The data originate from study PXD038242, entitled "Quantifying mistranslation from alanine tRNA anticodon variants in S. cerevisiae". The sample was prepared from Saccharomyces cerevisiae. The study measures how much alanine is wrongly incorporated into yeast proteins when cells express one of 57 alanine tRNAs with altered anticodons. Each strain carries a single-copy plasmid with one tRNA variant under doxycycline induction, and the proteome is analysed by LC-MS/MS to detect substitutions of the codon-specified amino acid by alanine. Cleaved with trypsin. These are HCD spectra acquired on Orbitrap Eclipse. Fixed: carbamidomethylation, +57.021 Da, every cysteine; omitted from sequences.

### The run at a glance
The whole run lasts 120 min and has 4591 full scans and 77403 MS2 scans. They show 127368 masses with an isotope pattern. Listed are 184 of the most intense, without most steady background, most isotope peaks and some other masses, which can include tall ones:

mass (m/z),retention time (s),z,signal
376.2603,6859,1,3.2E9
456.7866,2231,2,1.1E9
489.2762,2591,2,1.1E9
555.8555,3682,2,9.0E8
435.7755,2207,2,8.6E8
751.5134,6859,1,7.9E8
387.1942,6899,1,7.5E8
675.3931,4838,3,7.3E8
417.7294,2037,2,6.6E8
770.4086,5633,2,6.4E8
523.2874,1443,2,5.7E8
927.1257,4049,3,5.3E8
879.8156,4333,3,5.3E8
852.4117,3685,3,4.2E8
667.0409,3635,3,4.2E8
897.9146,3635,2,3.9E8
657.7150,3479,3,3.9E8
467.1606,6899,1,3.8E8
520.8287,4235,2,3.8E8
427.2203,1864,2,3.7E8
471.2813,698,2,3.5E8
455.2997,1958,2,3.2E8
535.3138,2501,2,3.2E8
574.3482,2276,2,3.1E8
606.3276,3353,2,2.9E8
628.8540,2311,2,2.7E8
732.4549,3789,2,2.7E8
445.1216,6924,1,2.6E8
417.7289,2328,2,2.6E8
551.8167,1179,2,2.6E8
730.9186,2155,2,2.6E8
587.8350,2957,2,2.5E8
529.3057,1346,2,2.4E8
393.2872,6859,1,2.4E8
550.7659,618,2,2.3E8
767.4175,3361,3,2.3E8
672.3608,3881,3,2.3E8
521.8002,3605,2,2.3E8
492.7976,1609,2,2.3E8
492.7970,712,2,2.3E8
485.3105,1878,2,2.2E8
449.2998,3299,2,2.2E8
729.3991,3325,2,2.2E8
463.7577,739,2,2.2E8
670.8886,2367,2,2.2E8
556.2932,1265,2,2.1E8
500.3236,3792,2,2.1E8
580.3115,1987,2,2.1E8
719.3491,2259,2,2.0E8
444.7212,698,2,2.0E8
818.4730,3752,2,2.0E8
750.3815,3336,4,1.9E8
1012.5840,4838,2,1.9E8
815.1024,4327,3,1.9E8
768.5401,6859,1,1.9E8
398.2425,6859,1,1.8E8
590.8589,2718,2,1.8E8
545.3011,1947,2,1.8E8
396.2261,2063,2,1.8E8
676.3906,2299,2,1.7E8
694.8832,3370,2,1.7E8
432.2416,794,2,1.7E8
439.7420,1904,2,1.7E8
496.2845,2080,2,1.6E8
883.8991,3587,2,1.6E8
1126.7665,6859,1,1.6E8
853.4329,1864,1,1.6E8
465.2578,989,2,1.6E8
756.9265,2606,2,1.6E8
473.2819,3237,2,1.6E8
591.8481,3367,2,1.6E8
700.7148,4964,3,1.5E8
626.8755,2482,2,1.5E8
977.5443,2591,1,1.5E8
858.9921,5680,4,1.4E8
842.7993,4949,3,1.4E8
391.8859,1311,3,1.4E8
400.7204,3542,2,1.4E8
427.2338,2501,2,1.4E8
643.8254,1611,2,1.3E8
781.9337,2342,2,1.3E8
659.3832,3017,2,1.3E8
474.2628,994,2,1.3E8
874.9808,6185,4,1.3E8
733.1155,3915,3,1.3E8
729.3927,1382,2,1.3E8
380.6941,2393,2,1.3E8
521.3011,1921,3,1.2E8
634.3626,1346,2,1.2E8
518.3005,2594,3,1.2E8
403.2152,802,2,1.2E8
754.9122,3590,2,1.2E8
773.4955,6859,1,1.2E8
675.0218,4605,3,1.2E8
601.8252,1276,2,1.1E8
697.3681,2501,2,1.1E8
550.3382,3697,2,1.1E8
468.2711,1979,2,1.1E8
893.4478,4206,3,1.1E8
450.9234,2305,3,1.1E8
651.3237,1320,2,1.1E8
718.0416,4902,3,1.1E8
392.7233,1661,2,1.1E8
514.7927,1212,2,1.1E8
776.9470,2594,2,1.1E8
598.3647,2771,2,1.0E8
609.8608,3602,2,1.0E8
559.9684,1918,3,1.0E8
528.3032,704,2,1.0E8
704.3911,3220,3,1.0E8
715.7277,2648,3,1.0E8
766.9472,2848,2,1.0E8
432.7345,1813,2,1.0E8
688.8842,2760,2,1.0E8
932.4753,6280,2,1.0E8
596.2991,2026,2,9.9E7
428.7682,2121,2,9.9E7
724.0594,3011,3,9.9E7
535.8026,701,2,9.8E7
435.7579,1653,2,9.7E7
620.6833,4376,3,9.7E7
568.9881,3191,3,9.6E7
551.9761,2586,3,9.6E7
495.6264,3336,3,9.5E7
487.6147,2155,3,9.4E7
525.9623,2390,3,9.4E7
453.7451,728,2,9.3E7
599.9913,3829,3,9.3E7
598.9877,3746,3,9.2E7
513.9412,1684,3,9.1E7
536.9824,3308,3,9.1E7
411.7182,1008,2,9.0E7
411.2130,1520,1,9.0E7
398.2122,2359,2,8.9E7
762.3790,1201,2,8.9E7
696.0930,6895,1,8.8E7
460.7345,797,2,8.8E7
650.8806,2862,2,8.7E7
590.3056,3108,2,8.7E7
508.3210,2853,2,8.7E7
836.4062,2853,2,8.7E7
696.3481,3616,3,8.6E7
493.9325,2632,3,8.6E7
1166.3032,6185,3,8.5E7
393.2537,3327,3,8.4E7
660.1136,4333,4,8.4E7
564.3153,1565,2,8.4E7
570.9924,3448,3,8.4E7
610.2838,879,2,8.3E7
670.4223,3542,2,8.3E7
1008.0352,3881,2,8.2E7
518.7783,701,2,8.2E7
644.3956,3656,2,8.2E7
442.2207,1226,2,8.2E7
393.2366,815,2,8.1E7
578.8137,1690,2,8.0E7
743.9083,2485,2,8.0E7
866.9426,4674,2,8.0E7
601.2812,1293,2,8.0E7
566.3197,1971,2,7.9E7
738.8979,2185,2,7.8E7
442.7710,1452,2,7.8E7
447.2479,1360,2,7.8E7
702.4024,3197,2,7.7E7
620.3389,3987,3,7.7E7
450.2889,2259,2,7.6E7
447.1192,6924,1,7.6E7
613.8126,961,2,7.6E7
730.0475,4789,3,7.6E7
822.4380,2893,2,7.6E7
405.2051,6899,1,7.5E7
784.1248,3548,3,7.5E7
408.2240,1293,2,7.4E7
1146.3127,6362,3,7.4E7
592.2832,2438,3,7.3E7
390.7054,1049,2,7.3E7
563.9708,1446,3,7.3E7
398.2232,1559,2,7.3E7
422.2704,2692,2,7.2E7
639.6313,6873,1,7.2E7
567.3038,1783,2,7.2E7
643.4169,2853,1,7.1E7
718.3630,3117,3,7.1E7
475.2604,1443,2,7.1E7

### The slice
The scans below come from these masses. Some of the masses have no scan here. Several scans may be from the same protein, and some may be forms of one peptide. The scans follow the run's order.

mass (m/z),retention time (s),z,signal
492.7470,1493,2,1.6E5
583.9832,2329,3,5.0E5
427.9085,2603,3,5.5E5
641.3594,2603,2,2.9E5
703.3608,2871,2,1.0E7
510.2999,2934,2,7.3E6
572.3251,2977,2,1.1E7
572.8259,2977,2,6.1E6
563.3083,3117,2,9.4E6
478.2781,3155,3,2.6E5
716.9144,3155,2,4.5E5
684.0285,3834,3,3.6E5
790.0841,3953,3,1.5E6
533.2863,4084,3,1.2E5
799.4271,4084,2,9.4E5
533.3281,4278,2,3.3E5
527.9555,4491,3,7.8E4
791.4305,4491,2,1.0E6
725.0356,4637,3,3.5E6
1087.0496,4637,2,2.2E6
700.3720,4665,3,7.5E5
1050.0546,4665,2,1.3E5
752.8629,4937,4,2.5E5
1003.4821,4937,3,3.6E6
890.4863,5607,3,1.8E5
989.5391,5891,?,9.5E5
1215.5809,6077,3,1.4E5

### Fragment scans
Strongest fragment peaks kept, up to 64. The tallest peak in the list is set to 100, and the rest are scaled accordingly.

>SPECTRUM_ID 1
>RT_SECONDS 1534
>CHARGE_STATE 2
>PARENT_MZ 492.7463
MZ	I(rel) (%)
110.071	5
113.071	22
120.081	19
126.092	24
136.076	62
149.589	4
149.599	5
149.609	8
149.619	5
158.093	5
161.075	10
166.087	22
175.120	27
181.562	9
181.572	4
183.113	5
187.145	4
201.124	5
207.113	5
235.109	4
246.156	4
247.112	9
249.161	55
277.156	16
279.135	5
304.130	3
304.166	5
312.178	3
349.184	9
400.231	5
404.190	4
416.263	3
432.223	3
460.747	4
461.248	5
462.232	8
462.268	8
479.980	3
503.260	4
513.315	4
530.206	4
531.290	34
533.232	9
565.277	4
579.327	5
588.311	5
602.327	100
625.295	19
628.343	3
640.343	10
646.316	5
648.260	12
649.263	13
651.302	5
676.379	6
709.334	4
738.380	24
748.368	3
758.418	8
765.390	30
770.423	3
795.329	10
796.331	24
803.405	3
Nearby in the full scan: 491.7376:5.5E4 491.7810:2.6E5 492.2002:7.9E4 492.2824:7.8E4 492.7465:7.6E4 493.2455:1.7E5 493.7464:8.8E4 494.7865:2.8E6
Fragment matches:
- y1, 175.120
- y2, 304.166
- y4, 462.232
- y5, 625.295
- y6, 738.380
- b2, 247.112
- y1-NH3, 158.093
- b2-CH4SO, 183.113
- prec-CH4SO++, 460.747
- immonium Y, 136.076
- prec-CH4SO++ isotope, 461.248
Match: VM(+15.99)IYSAER
How sure: 0.99
From: Endoplasmic reticulum transmembrane helix translocase (SPF1, P39986)
Looks chimeric with: GMFDENDR (2+, m/z 492.20): y3 404.190, y4 533.232, y5 648.260, y6 795.329

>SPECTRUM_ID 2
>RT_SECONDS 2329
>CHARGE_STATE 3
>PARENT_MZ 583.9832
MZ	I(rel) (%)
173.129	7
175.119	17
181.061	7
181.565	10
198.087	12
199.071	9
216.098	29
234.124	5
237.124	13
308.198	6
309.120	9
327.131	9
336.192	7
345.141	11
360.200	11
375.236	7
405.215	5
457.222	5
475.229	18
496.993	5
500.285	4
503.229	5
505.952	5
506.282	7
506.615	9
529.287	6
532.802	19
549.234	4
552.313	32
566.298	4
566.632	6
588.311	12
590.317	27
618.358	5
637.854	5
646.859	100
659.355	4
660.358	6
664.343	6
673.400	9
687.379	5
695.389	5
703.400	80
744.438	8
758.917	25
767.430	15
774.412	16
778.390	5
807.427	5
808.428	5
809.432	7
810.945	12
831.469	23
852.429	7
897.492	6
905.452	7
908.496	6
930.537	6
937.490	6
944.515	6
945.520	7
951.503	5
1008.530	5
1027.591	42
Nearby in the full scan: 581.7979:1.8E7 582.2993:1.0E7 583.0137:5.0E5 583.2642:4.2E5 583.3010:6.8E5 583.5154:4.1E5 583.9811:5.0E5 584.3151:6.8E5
Fragment matches:
- y1, 175.119
- y3, 375.236
- y7, 908.496
- y8++, 532.802
- y9++, 590.317
- y10++, 646.859
- y11++, 703.400
- y12++, 767.430
- y13++, 810.945
- b3, 345.141
- y10-H2O++, 637.854
- y12-NH3++, 758.917
- b2-H2O, 199.071
- b3-H2O, 327.131
- int. SQ-H2O, 198.087
- int. SQ, 216.098
Match: (+42.01)-SSQIIDRPK(+42.01)HELSR
How sure: 0.99
From: Small nuclear ribonucleoprotein Sm D2 (SMD2, Q06217)

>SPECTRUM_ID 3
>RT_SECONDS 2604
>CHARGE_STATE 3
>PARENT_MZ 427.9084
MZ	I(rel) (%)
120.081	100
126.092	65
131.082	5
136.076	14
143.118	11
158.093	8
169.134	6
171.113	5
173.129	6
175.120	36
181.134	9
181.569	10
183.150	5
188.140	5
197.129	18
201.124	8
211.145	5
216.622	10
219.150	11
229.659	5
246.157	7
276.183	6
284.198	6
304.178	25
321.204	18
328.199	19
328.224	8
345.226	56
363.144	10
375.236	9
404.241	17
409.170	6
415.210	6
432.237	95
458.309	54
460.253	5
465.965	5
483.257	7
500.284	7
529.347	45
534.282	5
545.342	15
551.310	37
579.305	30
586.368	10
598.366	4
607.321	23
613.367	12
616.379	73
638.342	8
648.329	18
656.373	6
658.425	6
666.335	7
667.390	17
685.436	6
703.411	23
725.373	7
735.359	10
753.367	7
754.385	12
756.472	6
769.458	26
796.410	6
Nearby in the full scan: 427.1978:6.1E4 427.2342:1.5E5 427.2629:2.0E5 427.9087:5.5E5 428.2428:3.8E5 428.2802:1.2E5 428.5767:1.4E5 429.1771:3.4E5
Fragment matches:
- y1, 175.120
- y2, 345.226
- y3, 458.309
- y3++, 229.659
- y4, 529.347
- y5, 616.379
- y6, 703.411
- b2, 304.178
- b3, 432.237
- b3++, 216.622
- b4, 579.305
- b5, 666.335
- b6, 753.367
- y1-NH3, 158.093
- y2-NH3, 328.199
- y5-H2O, 598.366
- b3-NH3, 415.210
- b5-H2O, 648.329
- b6-H2O, 735.359
- a2, 276.183
- a3, 404.241
- a4, 551.310
- a5, 638.342
- a6, 725.373
- int. LK(+42.01), 284.198
- immonium F, 120.081
- immonium K(ac)-NH3, 126.092
- immonium K(ac), 143.118
Match: RFQFSSALK(+42.01)R
How sure: 0.99
From: Endoplasmic reticulum transmembrane helix translocase (SPF1, P39986)

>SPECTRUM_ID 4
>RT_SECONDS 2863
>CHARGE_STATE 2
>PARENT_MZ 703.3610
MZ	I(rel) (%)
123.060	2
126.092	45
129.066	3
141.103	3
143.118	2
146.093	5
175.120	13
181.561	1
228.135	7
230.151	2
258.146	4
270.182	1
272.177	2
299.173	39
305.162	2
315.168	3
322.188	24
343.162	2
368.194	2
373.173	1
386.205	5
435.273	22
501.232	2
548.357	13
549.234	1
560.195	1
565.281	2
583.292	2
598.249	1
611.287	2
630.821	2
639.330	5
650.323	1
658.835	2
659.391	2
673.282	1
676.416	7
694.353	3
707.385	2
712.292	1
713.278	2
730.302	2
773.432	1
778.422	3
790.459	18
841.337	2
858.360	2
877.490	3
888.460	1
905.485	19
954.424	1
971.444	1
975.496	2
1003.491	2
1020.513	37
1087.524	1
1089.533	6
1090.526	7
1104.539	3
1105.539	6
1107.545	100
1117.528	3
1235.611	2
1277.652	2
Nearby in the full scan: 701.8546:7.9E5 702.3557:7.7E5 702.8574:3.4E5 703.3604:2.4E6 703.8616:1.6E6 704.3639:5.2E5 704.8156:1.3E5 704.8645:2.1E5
Fragment matches:
- y1, 175.120
- y2, 322.188
- y3, 435.273
- y4, 548.357
- y5, 676.416
- y6, 790.459
- y7, 905.485
- y8, 1020.513
- y9, 1107.545
- y10, 1277.652
- y10++, 639.330
- b2, 129.066
- b3, 299.173
- b4, 386.205
- b5, 501.232
- b7, 730.302
- b8, 858.360
- b9, 971.444
- y2-NH3, 305.162
- y5-NH3, 659.391
- y6-NH3, 773.432
- y7-NH3, 888.460
- y8-NH3, 1003.491
- y9-H2O, 1089.533
- y9-NH3, 1090.526
- y10-NH3++, 630.821
- y11-H2O++, 658.835
- b4-H2O, 368.194
- b6-H2O, 598.249
- b7-H2O, 712.292
- b7-NH3, 713.278
- b8-NH3, 841.337
- b9-NH3, 954.424
- prec-H2O++, 694.353
- int. GK(+42.01), 228.135
- int. K(+42.01)S-CO, 230.151
- int. K(+42.01)S, 258.146
- int. GK(+42.01)S, 315.168
- int. K(+42.01)SD, 373.173
- immonium K(ac)-NH3, 126.092
- immonium K(ac), 143.118
Match: AGK(+42.01)SDDNQLLFR
How sure: 0.99
From: Endoplasmic reticulum transmembrane helix translocase (SPF1, P39986)

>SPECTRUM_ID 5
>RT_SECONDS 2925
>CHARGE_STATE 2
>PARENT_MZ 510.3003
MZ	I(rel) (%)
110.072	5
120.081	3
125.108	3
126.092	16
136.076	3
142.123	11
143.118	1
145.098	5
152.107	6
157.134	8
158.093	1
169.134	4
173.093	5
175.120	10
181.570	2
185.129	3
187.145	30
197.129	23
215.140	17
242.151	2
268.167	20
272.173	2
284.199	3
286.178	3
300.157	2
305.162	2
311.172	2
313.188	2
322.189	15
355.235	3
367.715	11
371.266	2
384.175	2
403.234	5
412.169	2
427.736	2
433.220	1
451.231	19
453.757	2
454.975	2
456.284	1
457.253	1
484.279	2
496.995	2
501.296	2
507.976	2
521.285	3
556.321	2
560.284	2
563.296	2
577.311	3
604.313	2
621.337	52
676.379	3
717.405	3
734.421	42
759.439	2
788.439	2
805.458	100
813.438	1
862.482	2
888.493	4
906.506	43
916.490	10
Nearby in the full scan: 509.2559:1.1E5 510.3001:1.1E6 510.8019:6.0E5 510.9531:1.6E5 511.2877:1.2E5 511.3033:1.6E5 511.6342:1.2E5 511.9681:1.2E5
Fragment matches:
- y1, 175.120
- y2, 322.189
- y3, 451.231
- y4, 621.337
- y4++, 311.172
- y5, 734.421
- y5++, 367.715
- y6, 805.458
- y6++, 403.234
- y7, 906.506
- y7++, 453.757
- b2, 215.140
- b3, 286.178
- y1-NH3, 158.093
- y2-NH3, 305.162
- y3-H2O, 433.220
- y4-NH3, 604.313
- y6-NH3, 788.439
- y7-H2O, 888.493
- b2-H2O, 197.129
- b3-H2O, 268.167
- a2, 187.145
- prec-H2O++, 501.296
- int. TA-CO, 145.098
- int. AL-CO, 157.134
- int. TA, 173.093
- int. AL, 185.129
- int. LK(+42.01), 284.199
- int. K(+42.01)E, 300.157
- int. ALK(+42.01), 355.235
- int. TALK(+42.01), 456.284
- int. ALK(+42.01)E, 484.279
- immonium F, 120.081
- immonium K(ac)-NH3, 126.092
- immonium K(ac), 143.118
Match: LTALK(+42.01)EFR
How sure: 0.99
From: Endoplasmic reticulum transmembrane helix translocase (SPF1, P39986)

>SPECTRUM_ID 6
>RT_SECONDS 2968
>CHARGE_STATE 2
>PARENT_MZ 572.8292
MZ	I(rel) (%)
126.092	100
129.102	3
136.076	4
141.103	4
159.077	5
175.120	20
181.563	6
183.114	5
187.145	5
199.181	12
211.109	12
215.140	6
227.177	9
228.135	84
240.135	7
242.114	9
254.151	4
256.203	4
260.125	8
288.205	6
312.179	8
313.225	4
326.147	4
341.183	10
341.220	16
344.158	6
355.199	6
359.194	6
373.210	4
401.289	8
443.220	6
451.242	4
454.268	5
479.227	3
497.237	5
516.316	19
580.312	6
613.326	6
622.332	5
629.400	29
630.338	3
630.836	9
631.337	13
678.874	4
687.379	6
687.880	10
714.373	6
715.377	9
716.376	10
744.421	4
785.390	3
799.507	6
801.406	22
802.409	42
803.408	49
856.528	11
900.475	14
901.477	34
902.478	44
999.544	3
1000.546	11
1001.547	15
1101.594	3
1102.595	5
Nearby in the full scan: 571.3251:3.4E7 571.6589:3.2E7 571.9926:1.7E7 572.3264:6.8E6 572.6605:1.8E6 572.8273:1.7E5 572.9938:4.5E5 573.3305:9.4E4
Fragment matches:
- y1, 175.120
- y2, 288.205
- y3, 401.289
- y4, 516.316
- y5, 629.400
- y6, 799.507
- y7, 856.528
- b5-H2O, 497.237
- a2, 159.077
- a3, 260.125
- immonium K(ac)-NH3, 126.092
Match: EGTGK(+42.01)LDIIR at M+1
How sure: 0.90
From: Endoplasmic reticulum transmembrane helix translocase (SPF1, P39986)

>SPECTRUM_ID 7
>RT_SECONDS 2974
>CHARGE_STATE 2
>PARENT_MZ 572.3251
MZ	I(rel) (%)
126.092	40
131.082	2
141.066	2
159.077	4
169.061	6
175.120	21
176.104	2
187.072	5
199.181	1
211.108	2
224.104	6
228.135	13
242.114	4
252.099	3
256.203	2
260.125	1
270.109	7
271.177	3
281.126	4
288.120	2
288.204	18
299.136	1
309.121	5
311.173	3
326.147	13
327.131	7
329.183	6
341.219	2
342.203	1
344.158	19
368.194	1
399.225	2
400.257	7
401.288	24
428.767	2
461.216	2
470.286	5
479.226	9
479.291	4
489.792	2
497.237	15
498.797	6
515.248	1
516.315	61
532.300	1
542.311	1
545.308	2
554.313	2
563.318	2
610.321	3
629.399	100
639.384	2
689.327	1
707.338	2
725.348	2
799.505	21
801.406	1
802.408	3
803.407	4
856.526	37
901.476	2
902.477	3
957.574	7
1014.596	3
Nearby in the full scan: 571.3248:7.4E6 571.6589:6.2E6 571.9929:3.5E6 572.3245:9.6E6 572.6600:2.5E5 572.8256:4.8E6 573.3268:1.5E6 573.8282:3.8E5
Fragment matches:
- y1, 175.120
- y2, 288.204
- y3, 401.288
- y4, 516.315
- y5, 629.399
- y6, 799.505
- y6++, 400.257
- y7, 856.526
- y7++, 428.767
- y8, 957.574
- y8++, 479.291
- y9, 1014.596
- b2, 187.072
- b3, 288.120
- b5, 515.248
- y2-NH3, 271.177
- y8-H2O++, 470.286
- y9-H2O++, 498.797
- b2-H2O, 169.061
- b3-H2O, 270.109
- b4-H2O, 327.131
- b5-H2O, 497.237
- b6-H2O, 610.321
- b7-H2O, 725.348
- a2, 159.077
- a3, 260.125
- prec-H2O++, 563.318
- int. GK(+42.01), 228.135
- int. TGK(+42.01)-H2O, 311.173
- int. TGK(+42.01), 329.183
- int. GK(+42.01)L, 341.219
- int. LDI, 342.203
- int. K(+42.01)LD, 399.225
- immonium K(ac)-NH3, 126.092
Match: EGTGK(+42.01)LDIIR
How sure: 0.99
From: Endoplasmic reticulum transmembrane helix translocase (SPF1, P39986)

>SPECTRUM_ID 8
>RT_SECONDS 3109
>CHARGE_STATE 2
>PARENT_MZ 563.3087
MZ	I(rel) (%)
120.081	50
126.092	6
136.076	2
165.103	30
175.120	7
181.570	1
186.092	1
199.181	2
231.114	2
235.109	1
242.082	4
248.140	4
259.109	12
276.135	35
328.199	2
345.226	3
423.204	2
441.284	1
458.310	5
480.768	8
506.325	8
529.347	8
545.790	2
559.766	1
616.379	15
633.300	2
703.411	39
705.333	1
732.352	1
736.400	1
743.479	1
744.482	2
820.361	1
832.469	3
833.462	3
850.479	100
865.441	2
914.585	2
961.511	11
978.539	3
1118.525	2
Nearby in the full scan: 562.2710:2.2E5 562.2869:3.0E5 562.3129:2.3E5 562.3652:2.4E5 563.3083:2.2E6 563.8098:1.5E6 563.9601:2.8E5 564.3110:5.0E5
Relative to scan 3, the neutral mass is about 156.10 Da lighter. Shared peaks include scan 3's y1, y2, y3, y4, y5 and y6. Shifted by that mass: that scan's b3 to 276.135 (b2 here), b4 to 423.204 (b3 here).
Fragment matches:
- y1, 175.120
- y2, 345.226
- y3, 458.310
- y4, 529.347
- y5, 616.379
- y6, 703.411
- y7, 850.479
- y8, 978.539
- b2, 276.135
- b3, 423.204
- y2-NH3, 328.199
- y3-NH3, 441.284
- y7-H2O, 832.469
- y7-NH3, 833.462
- y8-NH3, 961.511
- y8-H2O++, 480.768
- b2-NH3, 259.109
- a2, 248.140
- int. FS, 235.109
- immonium F, 120.081
- immonium K(ac)-NH3, 126.092
Match: FQFSSALK(+42.01)R
How sure: 0.99
From: Endoplasmic reticulum transmembrane helix translocase (SPF1, P39986)

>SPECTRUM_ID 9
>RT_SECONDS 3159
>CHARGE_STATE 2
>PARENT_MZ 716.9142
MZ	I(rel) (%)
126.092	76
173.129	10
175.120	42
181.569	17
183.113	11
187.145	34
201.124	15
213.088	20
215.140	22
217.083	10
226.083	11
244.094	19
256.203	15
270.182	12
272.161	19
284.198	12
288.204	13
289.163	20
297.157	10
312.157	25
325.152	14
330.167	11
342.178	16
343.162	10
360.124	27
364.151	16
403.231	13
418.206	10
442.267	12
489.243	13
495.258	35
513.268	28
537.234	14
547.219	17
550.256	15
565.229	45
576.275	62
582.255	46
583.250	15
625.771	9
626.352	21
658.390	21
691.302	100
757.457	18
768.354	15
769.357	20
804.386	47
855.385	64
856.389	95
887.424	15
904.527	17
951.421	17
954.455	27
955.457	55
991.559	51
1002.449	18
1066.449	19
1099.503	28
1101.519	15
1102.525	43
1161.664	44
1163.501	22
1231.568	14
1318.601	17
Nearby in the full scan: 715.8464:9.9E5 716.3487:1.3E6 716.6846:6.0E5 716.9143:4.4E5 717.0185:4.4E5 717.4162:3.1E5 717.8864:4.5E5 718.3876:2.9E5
Fragment matches:
- y1, 175.120
- y6, 658.390
- y7, 757.457
- y8, 904.527
- y9, 991.559
- y10, 1161.664
- b2, 272.161
- b3, 442.267
- immonium K(ac)-NH3, 126.092
Match: TK(+42.01)K(+42.01)SFVSSPIVR
How sure: 0.90
From: Endoplasmic reticulum transmembrane helix translocase (SPF1, P39986)

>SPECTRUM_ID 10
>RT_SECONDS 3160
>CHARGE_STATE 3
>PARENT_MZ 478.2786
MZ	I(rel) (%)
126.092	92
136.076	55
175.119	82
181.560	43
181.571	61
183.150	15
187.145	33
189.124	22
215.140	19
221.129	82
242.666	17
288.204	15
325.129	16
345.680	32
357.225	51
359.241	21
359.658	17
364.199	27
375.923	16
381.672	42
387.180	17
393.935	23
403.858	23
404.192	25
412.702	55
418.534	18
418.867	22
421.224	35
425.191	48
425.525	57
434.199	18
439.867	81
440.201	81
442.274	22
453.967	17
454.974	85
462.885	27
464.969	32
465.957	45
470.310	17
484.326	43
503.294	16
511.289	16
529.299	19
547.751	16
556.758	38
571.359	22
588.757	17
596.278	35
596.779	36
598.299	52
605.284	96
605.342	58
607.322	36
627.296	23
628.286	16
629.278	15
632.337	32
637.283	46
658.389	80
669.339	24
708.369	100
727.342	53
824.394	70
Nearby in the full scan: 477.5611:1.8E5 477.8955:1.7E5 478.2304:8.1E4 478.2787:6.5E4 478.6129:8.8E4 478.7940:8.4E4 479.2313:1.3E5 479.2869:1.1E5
Fragment matches:
- y1, 175.119
- y4, 484.326
- y4++, 242.666
- y5, 571.359
- y6, 658.389
- b4, 529.299
- b4-H2O, 511.289
- immonium K(ac)-NH3, 126.092
Match: TK(+42.01)K(+42.01)SFVSSPIVR
How sure: 0.70
Could also be: (+42.01)-TKK(+42.01)SFVSSPIVR (prob. 0.10); (+42.01)-TK(+42.01)KSFVSSPIVR (prob. 0.05)
From: Endoplasmic reticulum transmembrane helix translocase (SPF1, P39986)

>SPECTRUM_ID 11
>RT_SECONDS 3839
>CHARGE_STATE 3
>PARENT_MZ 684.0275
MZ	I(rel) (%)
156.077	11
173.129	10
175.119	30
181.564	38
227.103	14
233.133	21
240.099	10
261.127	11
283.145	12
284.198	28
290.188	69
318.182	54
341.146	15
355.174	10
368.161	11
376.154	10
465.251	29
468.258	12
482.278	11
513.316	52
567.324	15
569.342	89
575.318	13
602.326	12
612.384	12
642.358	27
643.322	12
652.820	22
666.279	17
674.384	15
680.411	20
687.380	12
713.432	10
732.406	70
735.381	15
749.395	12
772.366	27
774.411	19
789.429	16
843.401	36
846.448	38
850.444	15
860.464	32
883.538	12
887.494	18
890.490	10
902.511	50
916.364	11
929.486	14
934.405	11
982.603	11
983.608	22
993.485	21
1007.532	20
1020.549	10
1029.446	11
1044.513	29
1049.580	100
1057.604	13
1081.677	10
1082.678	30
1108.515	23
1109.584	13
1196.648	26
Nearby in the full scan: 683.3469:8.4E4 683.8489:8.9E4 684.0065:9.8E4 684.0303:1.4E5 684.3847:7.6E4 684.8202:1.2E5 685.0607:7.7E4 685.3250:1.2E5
Fragment matches:
- y1, 156.077
- y4, 355.174
- y5, 468.258
- y6, 567.324
- y7, 680.411
- b6, 643.322
- b7, 772.366
- b8, 843.401
Match: HLYSAAEAPESTILVIGAAH
How sure: 0.90
From: Endoplasmic reticulum transmembrane helix translocase (SPF1, P39986)

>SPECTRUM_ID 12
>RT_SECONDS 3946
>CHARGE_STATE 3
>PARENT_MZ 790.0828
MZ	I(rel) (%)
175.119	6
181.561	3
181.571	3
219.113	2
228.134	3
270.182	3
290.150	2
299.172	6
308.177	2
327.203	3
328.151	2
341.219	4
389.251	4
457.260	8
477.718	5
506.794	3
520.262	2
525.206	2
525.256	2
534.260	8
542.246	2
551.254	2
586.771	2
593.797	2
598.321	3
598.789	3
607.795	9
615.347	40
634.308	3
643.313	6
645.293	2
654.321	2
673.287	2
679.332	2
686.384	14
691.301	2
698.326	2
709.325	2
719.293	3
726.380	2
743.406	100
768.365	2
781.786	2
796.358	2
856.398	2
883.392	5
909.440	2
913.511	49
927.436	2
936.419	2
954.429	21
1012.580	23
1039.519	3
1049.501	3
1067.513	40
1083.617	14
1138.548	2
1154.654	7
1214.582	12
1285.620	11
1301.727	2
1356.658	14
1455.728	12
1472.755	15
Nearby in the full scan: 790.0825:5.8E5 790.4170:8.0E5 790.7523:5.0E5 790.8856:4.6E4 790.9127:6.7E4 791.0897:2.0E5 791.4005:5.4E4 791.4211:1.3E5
Fragment matches:
- y1, 175.119
- y3, 389.251
- y5, 615.347
- y5++, 308.177
- y6, 686.384
- y7, 743.406
- y8, 913.511
- y8++, 457.260
- y9, 1012.580
- y9++, 506.794
- y10, 1083.617
- y11, 1154.654
- y12, 1301.727
- b7, 654.321
- b8, 768.365
- b9, 883.392
- b10, 954.429
- b10++, 477.718
- b11, 1067.513
- b11++, 534.260
- b12, 1214.582
- b12++, 607.795
- b13, 1285.620
- b13++, 643.313
- b14, 1356.658
- b15, 1455.728
- y5-NH3, 598.321
- y5-H2O++, 299.172
- y7-NH3, 726.380
- b10-H2O, 936.419
- b11-H2O, 1049.501
- b11-H2O++, 525.256
- b12-H2O++, 598.789
- b13-H2O++, 634.308
- a11, 1039.519
- int. FA, 219.113
- int. K(+42.01)G, 228.134
- int. VK(+42.01), 270.182
- int. FAA, 290.150
- int. VK(+42.01)G, 327.203
- int. PET, 328.151
- int. AVK(+42.01), 341.219
Match: SASIASHNDALFAAVK(+42.01)GAPETIR
How sure: 0.99
From: Endoplasmic reticulum transmembrane helix translocase (SPF1, P39986)

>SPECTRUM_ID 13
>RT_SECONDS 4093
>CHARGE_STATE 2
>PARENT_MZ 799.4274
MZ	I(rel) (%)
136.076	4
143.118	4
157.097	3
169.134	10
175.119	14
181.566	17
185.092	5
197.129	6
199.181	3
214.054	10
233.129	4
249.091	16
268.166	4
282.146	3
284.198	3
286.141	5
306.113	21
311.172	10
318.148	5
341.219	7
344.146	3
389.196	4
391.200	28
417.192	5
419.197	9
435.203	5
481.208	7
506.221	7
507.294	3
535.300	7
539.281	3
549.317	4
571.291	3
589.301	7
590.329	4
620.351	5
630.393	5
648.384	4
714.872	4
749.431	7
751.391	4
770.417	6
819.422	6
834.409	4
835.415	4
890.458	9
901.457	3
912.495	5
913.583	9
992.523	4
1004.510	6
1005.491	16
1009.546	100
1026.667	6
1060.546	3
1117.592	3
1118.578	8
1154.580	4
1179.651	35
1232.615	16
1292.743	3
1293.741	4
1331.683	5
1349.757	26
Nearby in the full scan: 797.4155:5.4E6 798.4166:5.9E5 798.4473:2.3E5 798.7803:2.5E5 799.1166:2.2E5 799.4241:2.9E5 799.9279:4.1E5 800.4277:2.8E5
Fragment matches:
- y1, 175.119
- y4, 535.300
- y5, 648.384
- y6, 749.431
- y7, 912.495
- y8, 1009.546
- y9, 1179.651
- y9++, 590.329
- y10, 1292.743
- y11, 1349.757
- b2, 249.091
- b3, 306.113
- b4, 419.197
- b5, 589.301
- y8-NH3, 992.523
- b2-CH4SO, 185.092
- b5-H2O, 571.291
- a4, 391.200
- int. K(+42.01)P, 268.166
- int. IK(+42.01), 284.198
- int. M(+15.99)GI, 318.148
- int. GIK(+42.01), 341.219
- immonium Y, 136.076
- immonium K(ac), 143.118
- y10 isotope, 1293.741
Match: TM(+15.99)GIK(+42.01)PYTINVFR
How sure: 0.99
From: Endoplasmic reticulum transmembrane helix translocase (SPF1, P39986)

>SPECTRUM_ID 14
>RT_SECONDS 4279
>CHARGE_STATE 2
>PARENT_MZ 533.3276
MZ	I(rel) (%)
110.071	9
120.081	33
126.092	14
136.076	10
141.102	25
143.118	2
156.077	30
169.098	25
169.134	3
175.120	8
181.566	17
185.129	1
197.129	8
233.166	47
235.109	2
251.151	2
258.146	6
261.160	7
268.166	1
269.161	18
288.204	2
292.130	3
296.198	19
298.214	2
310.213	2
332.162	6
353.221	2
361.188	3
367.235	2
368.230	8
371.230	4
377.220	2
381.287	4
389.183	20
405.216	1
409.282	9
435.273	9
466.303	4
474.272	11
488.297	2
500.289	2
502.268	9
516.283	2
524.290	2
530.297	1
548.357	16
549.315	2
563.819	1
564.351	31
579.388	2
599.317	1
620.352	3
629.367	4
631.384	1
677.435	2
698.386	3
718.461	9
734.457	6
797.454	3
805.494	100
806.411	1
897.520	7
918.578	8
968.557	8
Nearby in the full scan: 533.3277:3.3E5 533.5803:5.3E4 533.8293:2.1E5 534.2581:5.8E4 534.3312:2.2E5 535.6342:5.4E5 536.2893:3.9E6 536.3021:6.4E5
Fragment matches:
- y1, 175.120
- y2, 288.204
- y3, 435.273
- y4, 548.357
- y5, 718.461
- y6, 805.494
- y7, 918.578
- b2, 261.160
- b5, 631.384
- b4-H2O, 500.289
- a2, 233.166
- int. ISK(+42.01)-H2O, 353.221
- int. ISK(+42.01), 371.230
- immonium F, 120.081
- immonium K(ac)-NH3, 126.092
- immonium K(ac), 143.118
Match: FISK(+42.01)LFLR
How sure: 0.99
From: Small nuclear ribonucleoprotein Sm D2 (SMD2, Q06217)

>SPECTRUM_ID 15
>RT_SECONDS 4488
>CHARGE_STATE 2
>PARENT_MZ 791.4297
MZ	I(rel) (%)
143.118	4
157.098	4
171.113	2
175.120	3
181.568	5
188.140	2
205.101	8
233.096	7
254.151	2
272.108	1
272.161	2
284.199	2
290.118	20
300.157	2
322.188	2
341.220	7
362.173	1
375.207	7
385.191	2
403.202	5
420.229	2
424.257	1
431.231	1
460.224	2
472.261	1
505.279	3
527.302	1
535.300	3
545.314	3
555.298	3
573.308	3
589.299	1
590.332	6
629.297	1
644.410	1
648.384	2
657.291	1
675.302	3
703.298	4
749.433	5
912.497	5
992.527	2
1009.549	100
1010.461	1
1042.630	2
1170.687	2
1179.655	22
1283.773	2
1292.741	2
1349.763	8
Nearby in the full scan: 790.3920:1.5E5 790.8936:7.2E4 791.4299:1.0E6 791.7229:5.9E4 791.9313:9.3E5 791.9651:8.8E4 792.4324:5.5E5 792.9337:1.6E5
Relative to scan 13, the neutral mass is about 16.00 Da lighter. Shared peaks include scan 13's y5, y6, y7, y8, y9, y9++, y10 and y11. Moved by the same mass: scan 13's b2 to 233.096, b3 to 290.118, b4 to 403.202, b5 to 573.308.
Fragment matches:
- y1, 175.120
- y2, 322.188
- y4, 535.300
- y5, 648.384
- y6, 749.433
- y7, 912.497
- y8, 1009.549
- y8++, 505.279
- y9, 1179.655
- y9++, 590.332
- y10, 1292.741
- y11, 1349.763
- b2, 233.096
- b3, 290.118
- b4, 403.202
- b5, 573.308
- y8-NH3, 992.527
- b3-H2O, 272.108
- b4-H2O, 385.191
- b5-H2O, 555.298
- a2, 205.101
- a4, 375.207
- a5, 545.314
- int. GI, 171.113
- int. IK(+42.01), 284.199
- int. GIK(+42.01), 341.220
- int. PYT, 362.173
- int. K(+42.01)PY, 431.231
- int. MGIK(+42.01), 472.261
- int. PYTIN, 589.299
- immonium K(ac), 143.118
Match: TMGIK(+42.01)PYTINVFR
How sure: 0.99
From: Endoplasmic reticulum transmembrane helix translocase (SPF1, P39986)

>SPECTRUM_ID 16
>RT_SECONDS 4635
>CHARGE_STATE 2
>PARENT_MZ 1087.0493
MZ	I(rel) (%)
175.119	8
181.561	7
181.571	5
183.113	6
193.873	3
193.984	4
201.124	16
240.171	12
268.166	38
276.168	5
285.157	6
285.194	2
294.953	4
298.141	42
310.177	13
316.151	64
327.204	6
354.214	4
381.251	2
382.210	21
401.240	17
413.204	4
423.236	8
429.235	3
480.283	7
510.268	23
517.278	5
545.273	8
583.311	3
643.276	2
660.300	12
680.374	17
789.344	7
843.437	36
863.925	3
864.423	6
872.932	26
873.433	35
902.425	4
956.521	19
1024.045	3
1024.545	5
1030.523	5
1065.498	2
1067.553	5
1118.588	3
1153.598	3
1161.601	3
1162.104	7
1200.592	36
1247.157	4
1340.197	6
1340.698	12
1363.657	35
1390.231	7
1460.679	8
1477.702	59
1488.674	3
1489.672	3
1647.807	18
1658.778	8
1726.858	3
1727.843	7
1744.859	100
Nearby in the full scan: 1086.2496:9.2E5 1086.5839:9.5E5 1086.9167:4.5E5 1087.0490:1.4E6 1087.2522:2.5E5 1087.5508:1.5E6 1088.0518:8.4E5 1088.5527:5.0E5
Fragment matches:
- y1, 175.119
- y2, 276.168
- y3, 423.236
- y4, 510.268
- y5, 680.374
- y6, 843.437
- y7, 956.521
- y9, 1200.592
- y10, 1363.657
- y11, 1477.702
- y12, 1647.807
- y13, 1744.859
- y13++, 872.932
- b2, 201.124
- b3, 316.151
- b4, 429.235
- y8-H2O, 1067.553
- y11-NH3, 1460.679
- y13-H2O, 1726.858
- y13-NH3, 1727.843
- y13-H2O++, 863.925
- y13-NH3++, 864.423
- b2-H2O, 183.113
- b3-H2O, 298.141
- a4, 401.240
- int. PK(+42.01)-CO, 240.171
- int. PK(+42.01), 268.166
- int. K(+42.01)N, 285.157
- int. IPK(+42.01), 381.251
- int. PK(+42.01)N, 382.210
- int. SDIP, 413.204
- int. PK(+42.01)NY, 545.273
- int. PK(+42.01)NYD, 660.300
- int. PK(+42.01)NYDE, 789.344
- y13++ isotope, 873.433
Match: LSDIPK(+42.01)NYDEIYK(+42.01)SFTR
How sure: 0.90
From: Endoplasmic reticulum transmembrane helix translocase (SPF1, P39986)

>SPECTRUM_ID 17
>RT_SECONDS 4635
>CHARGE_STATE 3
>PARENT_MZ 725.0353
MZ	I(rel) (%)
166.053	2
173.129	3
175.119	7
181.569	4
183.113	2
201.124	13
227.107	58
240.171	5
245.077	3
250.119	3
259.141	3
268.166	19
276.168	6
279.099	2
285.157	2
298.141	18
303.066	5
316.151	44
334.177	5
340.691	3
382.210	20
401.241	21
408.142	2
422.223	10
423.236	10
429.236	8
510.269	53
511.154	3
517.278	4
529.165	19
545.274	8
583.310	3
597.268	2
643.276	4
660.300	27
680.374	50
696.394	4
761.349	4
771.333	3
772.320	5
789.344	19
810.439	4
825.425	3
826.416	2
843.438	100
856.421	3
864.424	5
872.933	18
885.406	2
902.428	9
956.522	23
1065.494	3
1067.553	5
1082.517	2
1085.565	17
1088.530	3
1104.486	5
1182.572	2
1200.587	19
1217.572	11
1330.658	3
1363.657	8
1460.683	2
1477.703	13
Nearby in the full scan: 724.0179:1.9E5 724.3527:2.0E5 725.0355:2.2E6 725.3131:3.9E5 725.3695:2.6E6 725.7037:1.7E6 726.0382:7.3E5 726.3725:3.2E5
The same neutral mass as scan 16, at another charge and at about the same time. Recurring here: scan 16's y4, y5, y6, y7, y9, y10, y11 and y13++.
Fragment matches:
- y1, 175.119
- y2, 276.168
- y3, 423.236
- y4, 510.269
- y5, 680.374
- y5++, 340.691
- y6, 843.438
- y6++, 422.223
- y7, 956.522
- y8, 1085.565
- y9, 1200.587
- y10, 1363.657
- y11, 1477.703
- y13++, 872.933
- b2, 201.124
- b3, 316.151
- b4, 429.236
- b6, 696.394
- b7, 810.439
- b9, 1088.530
- b10, 1217.572
- b11, 1330.658
- y2-NH3, 259.141
- y6-H2O, 825.425
- y6-NH3, 826.416
- y8-H2O, 1067.553
- y9-H2O, 1182.572
- y11-NH3, 1460.683
- y13-NH3++, 864.424
- b2-H2O, 183.113
- b3-H2O, 298.141
- a2, 173.129
- a4, 401.241
- int. PK(+42.01)-CO, 240.171
- int. DE, 245.077
- int. PK(+42.01), 268.166
- int. YD, 279.099
- int. K(+42.01)N, 285.157
- int. YK(+42.01), 334.177
- int. PK(+42.01)N, 382.210
- int. YDE, 408.142
- int. PK(+42.01)NY, 545.274
- int. PK(+42.01)NYD, 660.300
- int. PK(+42.01)NYDE, 789.344
Match: LSDIPK(+42.01)NYDEIYK(+42.01)SFTR
How sure: 0.90
From: Endoplasmic reticulum transmembrane helix translocase (SPF1, P39986)

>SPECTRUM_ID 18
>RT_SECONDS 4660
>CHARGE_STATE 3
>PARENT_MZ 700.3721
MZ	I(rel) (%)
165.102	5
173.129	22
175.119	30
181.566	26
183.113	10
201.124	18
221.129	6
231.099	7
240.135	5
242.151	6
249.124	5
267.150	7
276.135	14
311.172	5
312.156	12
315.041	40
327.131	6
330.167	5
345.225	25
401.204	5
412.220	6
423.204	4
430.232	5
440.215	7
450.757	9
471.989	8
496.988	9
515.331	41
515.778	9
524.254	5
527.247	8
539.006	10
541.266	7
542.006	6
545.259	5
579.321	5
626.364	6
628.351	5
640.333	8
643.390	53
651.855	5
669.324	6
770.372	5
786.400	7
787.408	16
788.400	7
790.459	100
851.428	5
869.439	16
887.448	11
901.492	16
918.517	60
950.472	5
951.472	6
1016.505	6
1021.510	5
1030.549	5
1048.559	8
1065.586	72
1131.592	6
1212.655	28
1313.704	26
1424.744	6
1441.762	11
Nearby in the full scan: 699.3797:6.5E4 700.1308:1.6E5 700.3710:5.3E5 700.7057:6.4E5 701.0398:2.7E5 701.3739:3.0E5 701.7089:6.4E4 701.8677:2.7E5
Fragment matches:
- y1, 175.119
- y2, 345.225
- y3, 515.331
- y4, 643.390
- y5, 790.459
- y6, 918.517
- y7, 1065.586
- y8, 1212.655
- y9, 1313.704
- y10, 1441.762
- b2, 201.124
- b3, 330.167
- b4, 401.204
- b6, 545.259
- b8, 786.400
- b9, 887.448
- y4-NH3, 626.364
- y6-NH3, 901.492
- y7-NH3, 1048.559
- y10-NH3, 1424.744
- b2-H2O, 183.113
- b3-H2O, 312.156
- b5-H2O, 440.215
- b6-H2O, 527.247
- b7-H2O, 640.333
- b9-H2O, 869.439
- b10-H2O, 1016.505
- a2, 173.129
- int. TF-CO, 221.129
- int. TE, 231.099
- int. LQ, 242.151
- int. TF, 249.124
- int. FQ, 276.135
- int. FFQ, 423.204
- int. SLQT, 430.232
- int. QTFF, 524.254
Match: VTEAGSLQTFFQFQK(+42.01)K(+42.01)R
How sure: 0.90
From: Endoplasmic reticulum transmembrane helix translocase (SPF1, P39986)

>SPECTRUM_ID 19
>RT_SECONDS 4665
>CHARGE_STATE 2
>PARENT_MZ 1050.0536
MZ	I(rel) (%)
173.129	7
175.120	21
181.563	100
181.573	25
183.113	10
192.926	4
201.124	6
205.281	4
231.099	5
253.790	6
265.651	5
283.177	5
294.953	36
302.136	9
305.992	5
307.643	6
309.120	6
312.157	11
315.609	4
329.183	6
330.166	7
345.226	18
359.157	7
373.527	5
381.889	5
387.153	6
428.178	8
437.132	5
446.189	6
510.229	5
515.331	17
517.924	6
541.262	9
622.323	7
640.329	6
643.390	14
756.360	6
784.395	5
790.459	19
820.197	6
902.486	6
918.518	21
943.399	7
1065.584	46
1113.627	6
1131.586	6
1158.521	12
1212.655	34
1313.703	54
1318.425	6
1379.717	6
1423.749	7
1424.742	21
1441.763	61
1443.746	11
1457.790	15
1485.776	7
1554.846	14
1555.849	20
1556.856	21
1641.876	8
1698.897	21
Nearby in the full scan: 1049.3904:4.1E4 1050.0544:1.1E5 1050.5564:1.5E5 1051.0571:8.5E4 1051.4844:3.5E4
The same neutral mass as scan 18, in a different charge state and at about the same time. The peaks in common include that scan's y3, y4, y5, y6, y7, y8, y9 and y10.
Fragment matches:
- y1, 175.120
- y2, 345.226
- y3, 515.331
- y4, 643.390
- y5, 790.459
- y6, 918.518
- y7, 1065.584
- y8, 1212.655
- y9, 1313.703
- y10, 1441.763
- y11, 1554.846
- y12, 1641.876
- y13, 1698.897
- b2, 201.124
- b3, 330.166
- y10-H2O, 1423.749
- y10-NH3, 1424.742
- b2-H2O, 183.113
- b3-H2O, 312.157
- b7-H2O, 640.329
- a2, 173.129
- int. TE, 231.099
- int. TEA, 302.136
- int. SLQ, 329.183
- int. TEAG, 359.157
- y11 isotope, 1555.849
- y11 2nd isotope, 1556.856
Match: VTEAGSLQTFFQFQK(+42.01)K(+42.01)R
How sure: 0.90
From: Endoplasmic reticulum transmembrane helix translocase (SPF1, P39986)

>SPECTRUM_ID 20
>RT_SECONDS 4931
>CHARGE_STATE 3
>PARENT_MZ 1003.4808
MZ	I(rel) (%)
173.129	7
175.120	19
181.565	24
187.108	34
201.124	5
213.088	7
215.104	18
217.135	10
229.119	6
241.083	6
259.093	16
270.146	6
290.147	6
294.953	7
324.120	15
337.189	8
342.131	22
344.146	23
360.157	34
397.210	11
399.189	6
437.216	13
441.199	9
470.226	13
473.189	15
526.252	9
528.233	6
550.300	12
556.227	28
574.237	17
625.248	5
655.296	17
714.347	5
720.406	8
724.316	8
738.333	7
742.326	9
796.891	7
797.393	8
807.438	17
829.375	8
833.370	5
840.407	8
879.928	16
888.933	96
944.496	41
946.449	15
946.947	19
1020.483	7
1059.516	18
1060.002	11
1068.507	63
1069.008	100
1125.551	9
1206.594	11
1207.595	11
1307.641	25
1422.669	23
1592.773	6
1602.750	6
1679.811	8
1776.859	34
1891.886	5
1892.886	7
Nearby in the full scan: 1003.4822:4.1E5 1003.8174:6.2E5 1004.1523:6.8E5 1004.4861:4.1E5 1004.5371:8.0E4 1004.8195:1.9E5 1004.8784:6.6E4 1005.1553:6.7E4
Fragment matches:
- y1, 175.120
- y2, 290.147
- y3, 437.216
- y4, 550.300
- y5, 720.406
- y6, 807.438
- y7, 944.496
- y8, 1059.516
- y9, 1206.594
- y10, 1307.641
- y11, 1422.669
- y12, 1592.773
- y12++, 796.891
- y13, 1679.811
- y13++, 840.407
- y14, 1776.859
- y14++, 888.933
- y15, 1891.886
- y15++, 946.449
- y17++, 1068.507
- b2, 215.104
- b3, 344.146
- b4, 473.189
- b5, 574.237
- y14-H2O++, 879.928
- y17-NH3++, 1060.002
- b5-H2O, 556.227
- b6-H2O, 655.296
- b7-H2O, 742.326
- a2, 187.108
- int. TV-CO, 173.129
- int. TV, 201.124
- int. DP, 213.088
- int. VE, 229.119
- int. EE-H2O, 241.083
- int. EE, 259.093
- int. PFD, 360.157
- int. DPSK(+42.01), 470.226
- int. PFDPSK(+42.01), 714.347
- y12++ isotope, 797.393
- y15++ isotope, 946.947
- y17++ isotope, 1069.008
- y9 isotope, 1207.595
- y15 isotope, 1892.886
Match: DVEETVSIPFDPSK(+42.01)DTFDHSK(+42.01)LFDR
How sure: 0.90
From: Endoplasmic reticulum transmembrane helix translocase (SPF1, P39986)

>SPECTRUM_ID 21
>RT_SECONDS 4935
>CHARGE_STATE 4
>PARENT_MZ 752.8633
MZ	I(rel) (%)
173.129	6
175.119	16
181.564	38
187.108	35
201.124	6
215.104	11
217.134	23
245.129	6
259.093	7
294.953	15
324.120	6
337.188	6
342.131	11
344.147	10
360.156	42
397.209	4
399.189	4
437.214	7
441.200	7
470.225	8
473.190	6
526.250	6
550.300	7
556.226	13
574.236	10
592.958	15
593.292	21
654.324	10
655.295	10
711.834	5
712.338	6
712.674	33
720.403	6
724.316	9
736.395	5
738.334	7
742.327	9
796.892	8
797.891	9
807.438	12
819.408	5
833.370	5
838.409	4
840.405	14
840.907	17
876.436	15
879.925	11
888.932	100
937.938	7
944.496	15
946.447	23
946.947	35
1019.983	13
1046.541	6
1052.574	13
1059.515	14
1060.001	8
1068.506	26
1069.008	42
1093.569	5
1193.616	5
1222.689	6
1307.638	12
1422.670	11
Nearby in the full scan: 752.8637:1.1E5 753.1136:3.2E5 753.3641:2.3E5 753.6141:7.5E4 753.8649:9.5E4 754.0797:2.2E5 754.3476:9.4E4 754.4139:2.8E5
The same neutral mass as scan 20, at another charge and at about the same time. Shared peaks include scan 20's y8, y10, y11, y12++, y13++, y14++, y15++ and y17++.
Fragment matches:
- y1, 175.119
- y3, 437.214
- y4, 550.300
- y5, 720.403
- y6, 807.438
- y7, 944.496
- y8, 1059.515
- y10, 1307.638
- y10++, 654.324
- y11, 1422.670
- y11++, 711.834
- y12++, 796.892
- y13++, 840.405
- y14++, 888.932
- y14+++, 592.958
- y15++, 946.447
- y16++, 1019.983
- y17++, 1068.506
- y17+++, 712.674
- b2, 215.104
- b3, 344.147
- b4, 473.190
- b5, 574.236
- y14-H2O++, 879.925
- y15-NH3++, 937.938
- y17-NH3++, 1060.001
- b5-H2O, 556.226
- b6-H2O, 655.295
- b7-H2O, 742.327
- a2, 187.108
- int. TV-CO, 173.129
- int. TV, 201.124
- int. PF-CO, 217.134
- int. PF, 245.129
- int. EE, 259.093
- int. PFD, 360.156
- int. DPSK(+42.01), 470.225
- y14+++ isotope, 593.292
- y11++ isotope, 712.338
- y13++ isotope, 840.907
- y15++ isotope, 946.947
- y17++ isotope, 1069.008
Match: DVEETVSIPFDPSK(+42.01)DTFDHSK(+42.01)LFDR
How sure: 0.90
From: Endoplasmic reticulum transmembrane helix translocase (SPF1, P39986)

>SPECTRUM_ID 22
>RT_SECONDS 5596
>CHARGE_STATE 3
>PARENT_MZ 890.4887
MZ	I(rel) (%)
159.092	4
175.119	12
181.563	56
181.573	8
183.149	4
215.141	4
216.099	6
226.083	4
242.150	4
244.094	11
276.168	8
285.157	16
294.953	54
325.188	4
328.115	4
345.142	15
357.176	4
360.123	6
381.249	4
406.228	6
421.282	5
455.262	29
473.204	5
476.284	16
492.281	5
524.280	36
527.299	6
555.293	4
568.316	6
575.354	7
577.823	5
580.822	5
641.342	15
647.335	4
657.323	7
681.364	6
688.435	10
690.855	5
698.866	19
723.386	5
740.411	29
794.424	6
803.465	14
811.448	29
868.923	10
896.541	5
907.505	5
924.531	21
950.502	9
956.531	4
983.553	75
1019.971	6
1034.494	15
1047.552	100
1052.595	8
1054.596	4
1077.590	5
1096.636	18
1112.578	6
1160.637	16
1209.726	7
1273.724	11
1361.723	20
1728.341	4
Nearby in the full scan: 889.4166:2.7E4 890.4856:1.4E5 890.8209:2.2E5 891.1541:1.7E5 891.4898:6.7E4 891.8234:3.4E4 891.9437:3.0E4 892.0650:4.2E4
Fragment matches:
- y1, 175.119
- y2, 276.168
- y4, 476.284
- y5, 575.354
- y6, 688.435
- y7, 803.465
- y8, 950.502
- y9, 1047.552
- y9++, 524.280
- y10, 1160.637
- y10++, 580.822
- y11, 1273.724
- b2, 285.157
- b3, 455.262
- b4, 641.342
- b5, 740.411
- b6, 811.448
- b6++, 406.228
- b7, 924.531
- b8, 1052.595
- b11++, 698.866
- y9-CH4SO, 983.553
- y9-CH4SO++, 492.281
- y10-CH4SO, 1096.636
- y11-CH4SO, 1209.726
- b5-NH3, 723.386
- b6-NH3, 794.424
- b7-NH3, 907.505
- b9-H2O++, 568.316
- a7, 896.541
- int. IT, 215.141
- int. TN, 216.099
- int. NE-H2O, 226.083
- int. LQ, 242.150
- int. NE, 244.094
- int. TNE, 345.142
- int. NEL, 357.176
- int. PM(+15.99)D, 360.123
- int. QTNE, 473.204
- int. K(+42.01)K(+42.01)W, 527.299
- immonium W, 159.092
Match: NK(+42.01)K(+42.01)WVALQTNELLPM(+15.99)DLVSITR
How sure: 0.85
From: Endoplasmic reticulum transmembrane helix translocase (SPF1, P39986)

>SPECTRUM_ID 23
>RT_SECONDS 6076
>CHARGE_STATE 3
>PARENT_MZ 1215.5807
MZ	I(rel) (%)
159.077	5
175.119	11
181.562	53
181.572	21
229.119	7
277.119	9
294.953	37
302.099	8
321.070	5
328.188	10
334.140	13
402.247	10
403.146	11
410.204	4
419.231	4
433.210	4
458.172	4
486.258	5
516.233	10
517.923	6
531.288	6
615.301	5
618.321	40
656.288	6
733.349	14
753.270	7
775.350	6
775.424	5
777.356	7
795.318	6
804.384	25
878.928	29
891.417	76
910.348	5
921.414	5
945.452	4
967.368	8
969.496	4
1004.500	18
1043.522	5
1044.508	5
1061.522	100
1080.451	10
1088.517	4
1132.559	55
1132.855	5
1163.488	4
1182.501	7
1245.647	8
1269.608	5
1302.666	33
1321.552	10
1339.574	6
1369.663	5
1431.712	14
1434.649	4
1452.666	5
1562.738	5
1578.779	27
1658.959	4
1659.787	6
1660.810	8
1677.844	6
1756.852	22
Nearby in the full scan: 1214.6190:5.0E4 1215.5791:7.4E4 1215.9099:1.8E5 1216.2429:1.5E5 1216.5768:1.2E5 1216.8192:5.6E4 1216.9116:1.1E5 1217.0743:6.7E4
Fragment matches:
- y1, 175.119
- y3, 402.247
- y4, 531.288
- y5, 618.321
- y6, 733.349
- y7, 804.384
- y8, 891.417
- y9, 1004.500
- y10, 1061.522
- y11, 1132.559
- y12, 1245.647
- y13, 1302.666
- y14, 1431.712
- y15, 1578.779
- y16, 1677.844
- b2, 229.119
- b3, 328.188
- b6, 795.318
- b7, 910.348
- b8, 1080.451
- b11, 1339.574
- b13++, 777.356
- y10-H2O, 1043.522
- y16-NH3, 1660.810
- y21-NH3++, 1088.517
- b9-H2O, 1163.488
- b11-H2O, 1321.552
- b12-H2O, 1434.649
- int. TG, 159.077
- int. FE, 277.119
- int. GED, 302.099
- int. CC, 321.070
- int. FEG, 334.140
- int. TGED, 403.146
- int. FDK(+42.01), 433.210
Match: IDVCCFDK(+42.01)TGTLTGEDLVFEGLAGISADSENIR
How sure: 0.99
From: Endoplasmic reticulum transmembrane helix translocase (SPF1, P39986)

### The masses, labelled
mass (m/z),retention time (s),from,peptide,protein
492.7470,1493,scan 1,VM(+15.99)IYSAER,SPF1
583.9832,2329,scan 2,(+42.01)-SSQIIDRPK(+42.01)HELSR,SMD2
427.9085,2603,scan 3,RFQFSSALK(+42.01)R,SPF1
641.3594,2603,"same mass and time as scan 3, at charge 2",RFQFSSALK(+42.01)R,SPF1
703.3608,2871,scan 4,AGK(+42.01)SDDNQLLFR,SPF1
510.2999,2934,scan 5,LTALK(+42.01)EFR,SPF1
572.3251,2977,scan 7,EGTGK(+42.01)LDIIR,SPF1
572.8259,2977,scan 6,EGTGK(+42.01)LDIIR at M+1,SPF1
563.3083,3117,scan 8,FQFSSALK(+42.01)R,SPF1
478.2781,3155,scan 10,TK(+42.01)K(+42.01)SFVSSPIVR (site uncertain),SPF1
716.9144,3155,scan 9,TK(+42.01)K(+42.01)SFVSSPIVR,SPF1
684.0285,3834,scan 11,HLYSAAEAPESTILVIGAAH,SPF1
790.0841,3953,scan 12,SASIASHNDALFAAVK(+42.01)GAPETIR,SPF1
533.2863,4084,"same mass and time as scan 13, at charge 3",TM(+15.99)GIK(+42.01)PYTINVFR,SPF1
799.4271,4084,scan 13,TM(+15.99)GIK(+42.01)PYTINVFR,SPF1
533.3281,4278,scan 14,FISK(+42.01)LFLR,SMD2
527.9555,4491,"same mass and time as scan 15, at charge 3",TMGIK(+42.01)PYTINVFR,SPF1
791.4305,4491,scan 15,TMGIK(+42.01)PYTINVFR,SPF1
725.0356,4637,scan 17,LSDIPK(+42.01)NYDEIYK(+42.01)SFTR,SPF1
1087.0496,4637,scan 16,LSDIPK(+42.01)NYDEIYK(+42.01)SFTR,SPF1
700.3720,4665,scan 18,VTEAGSLQTFFQFQK(+42.01)K(+42.01)R,SPF1
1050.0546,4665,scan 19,VTEAGSLQTFFQFQK(+42.01)K(+42.01)R,SPF1
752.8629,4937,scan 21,DVEETVSIPFDPSK(+42.01)DTFDHSK(+42.01)LFDR,SPF1
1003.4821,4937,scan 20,DVEETVSIPFDPSK(+42.01)DTFDHSK(+42.01)LFDR,SPF1
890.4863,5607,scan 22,NK(+42.01)K(+42.01)WVALQTNELLPM(+15.99)DLVSITR,SPF1
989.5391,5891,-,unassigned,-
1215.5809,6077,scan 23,IDVCCFDK(+42.01)TGTLTGEDLVFEGLAGISADSENIR,SPF1

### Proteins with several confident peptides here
- Scans 1, 3, 4, 5, 6, 7, 8, 9, 10, 11, 12, 13, 15, 16, 17, 18, 19, 20, 21, 22 and 23: 15 peptides of Endoplasmic reticulum transmembrane helix translocase (SPF1, P39986). These scans cover residues 2-13, 118-134, 240-282, 384-391, 481-533, 569-611, 614-630 and 724-760 of its 1215 residues.
- Scans 2 and 14: 2 peptides of Small nuclear ribonucleoprotein Sm D2 (SMD2, Q06217). These scans cover residues 2-15 and 90-97 of its 110 residues.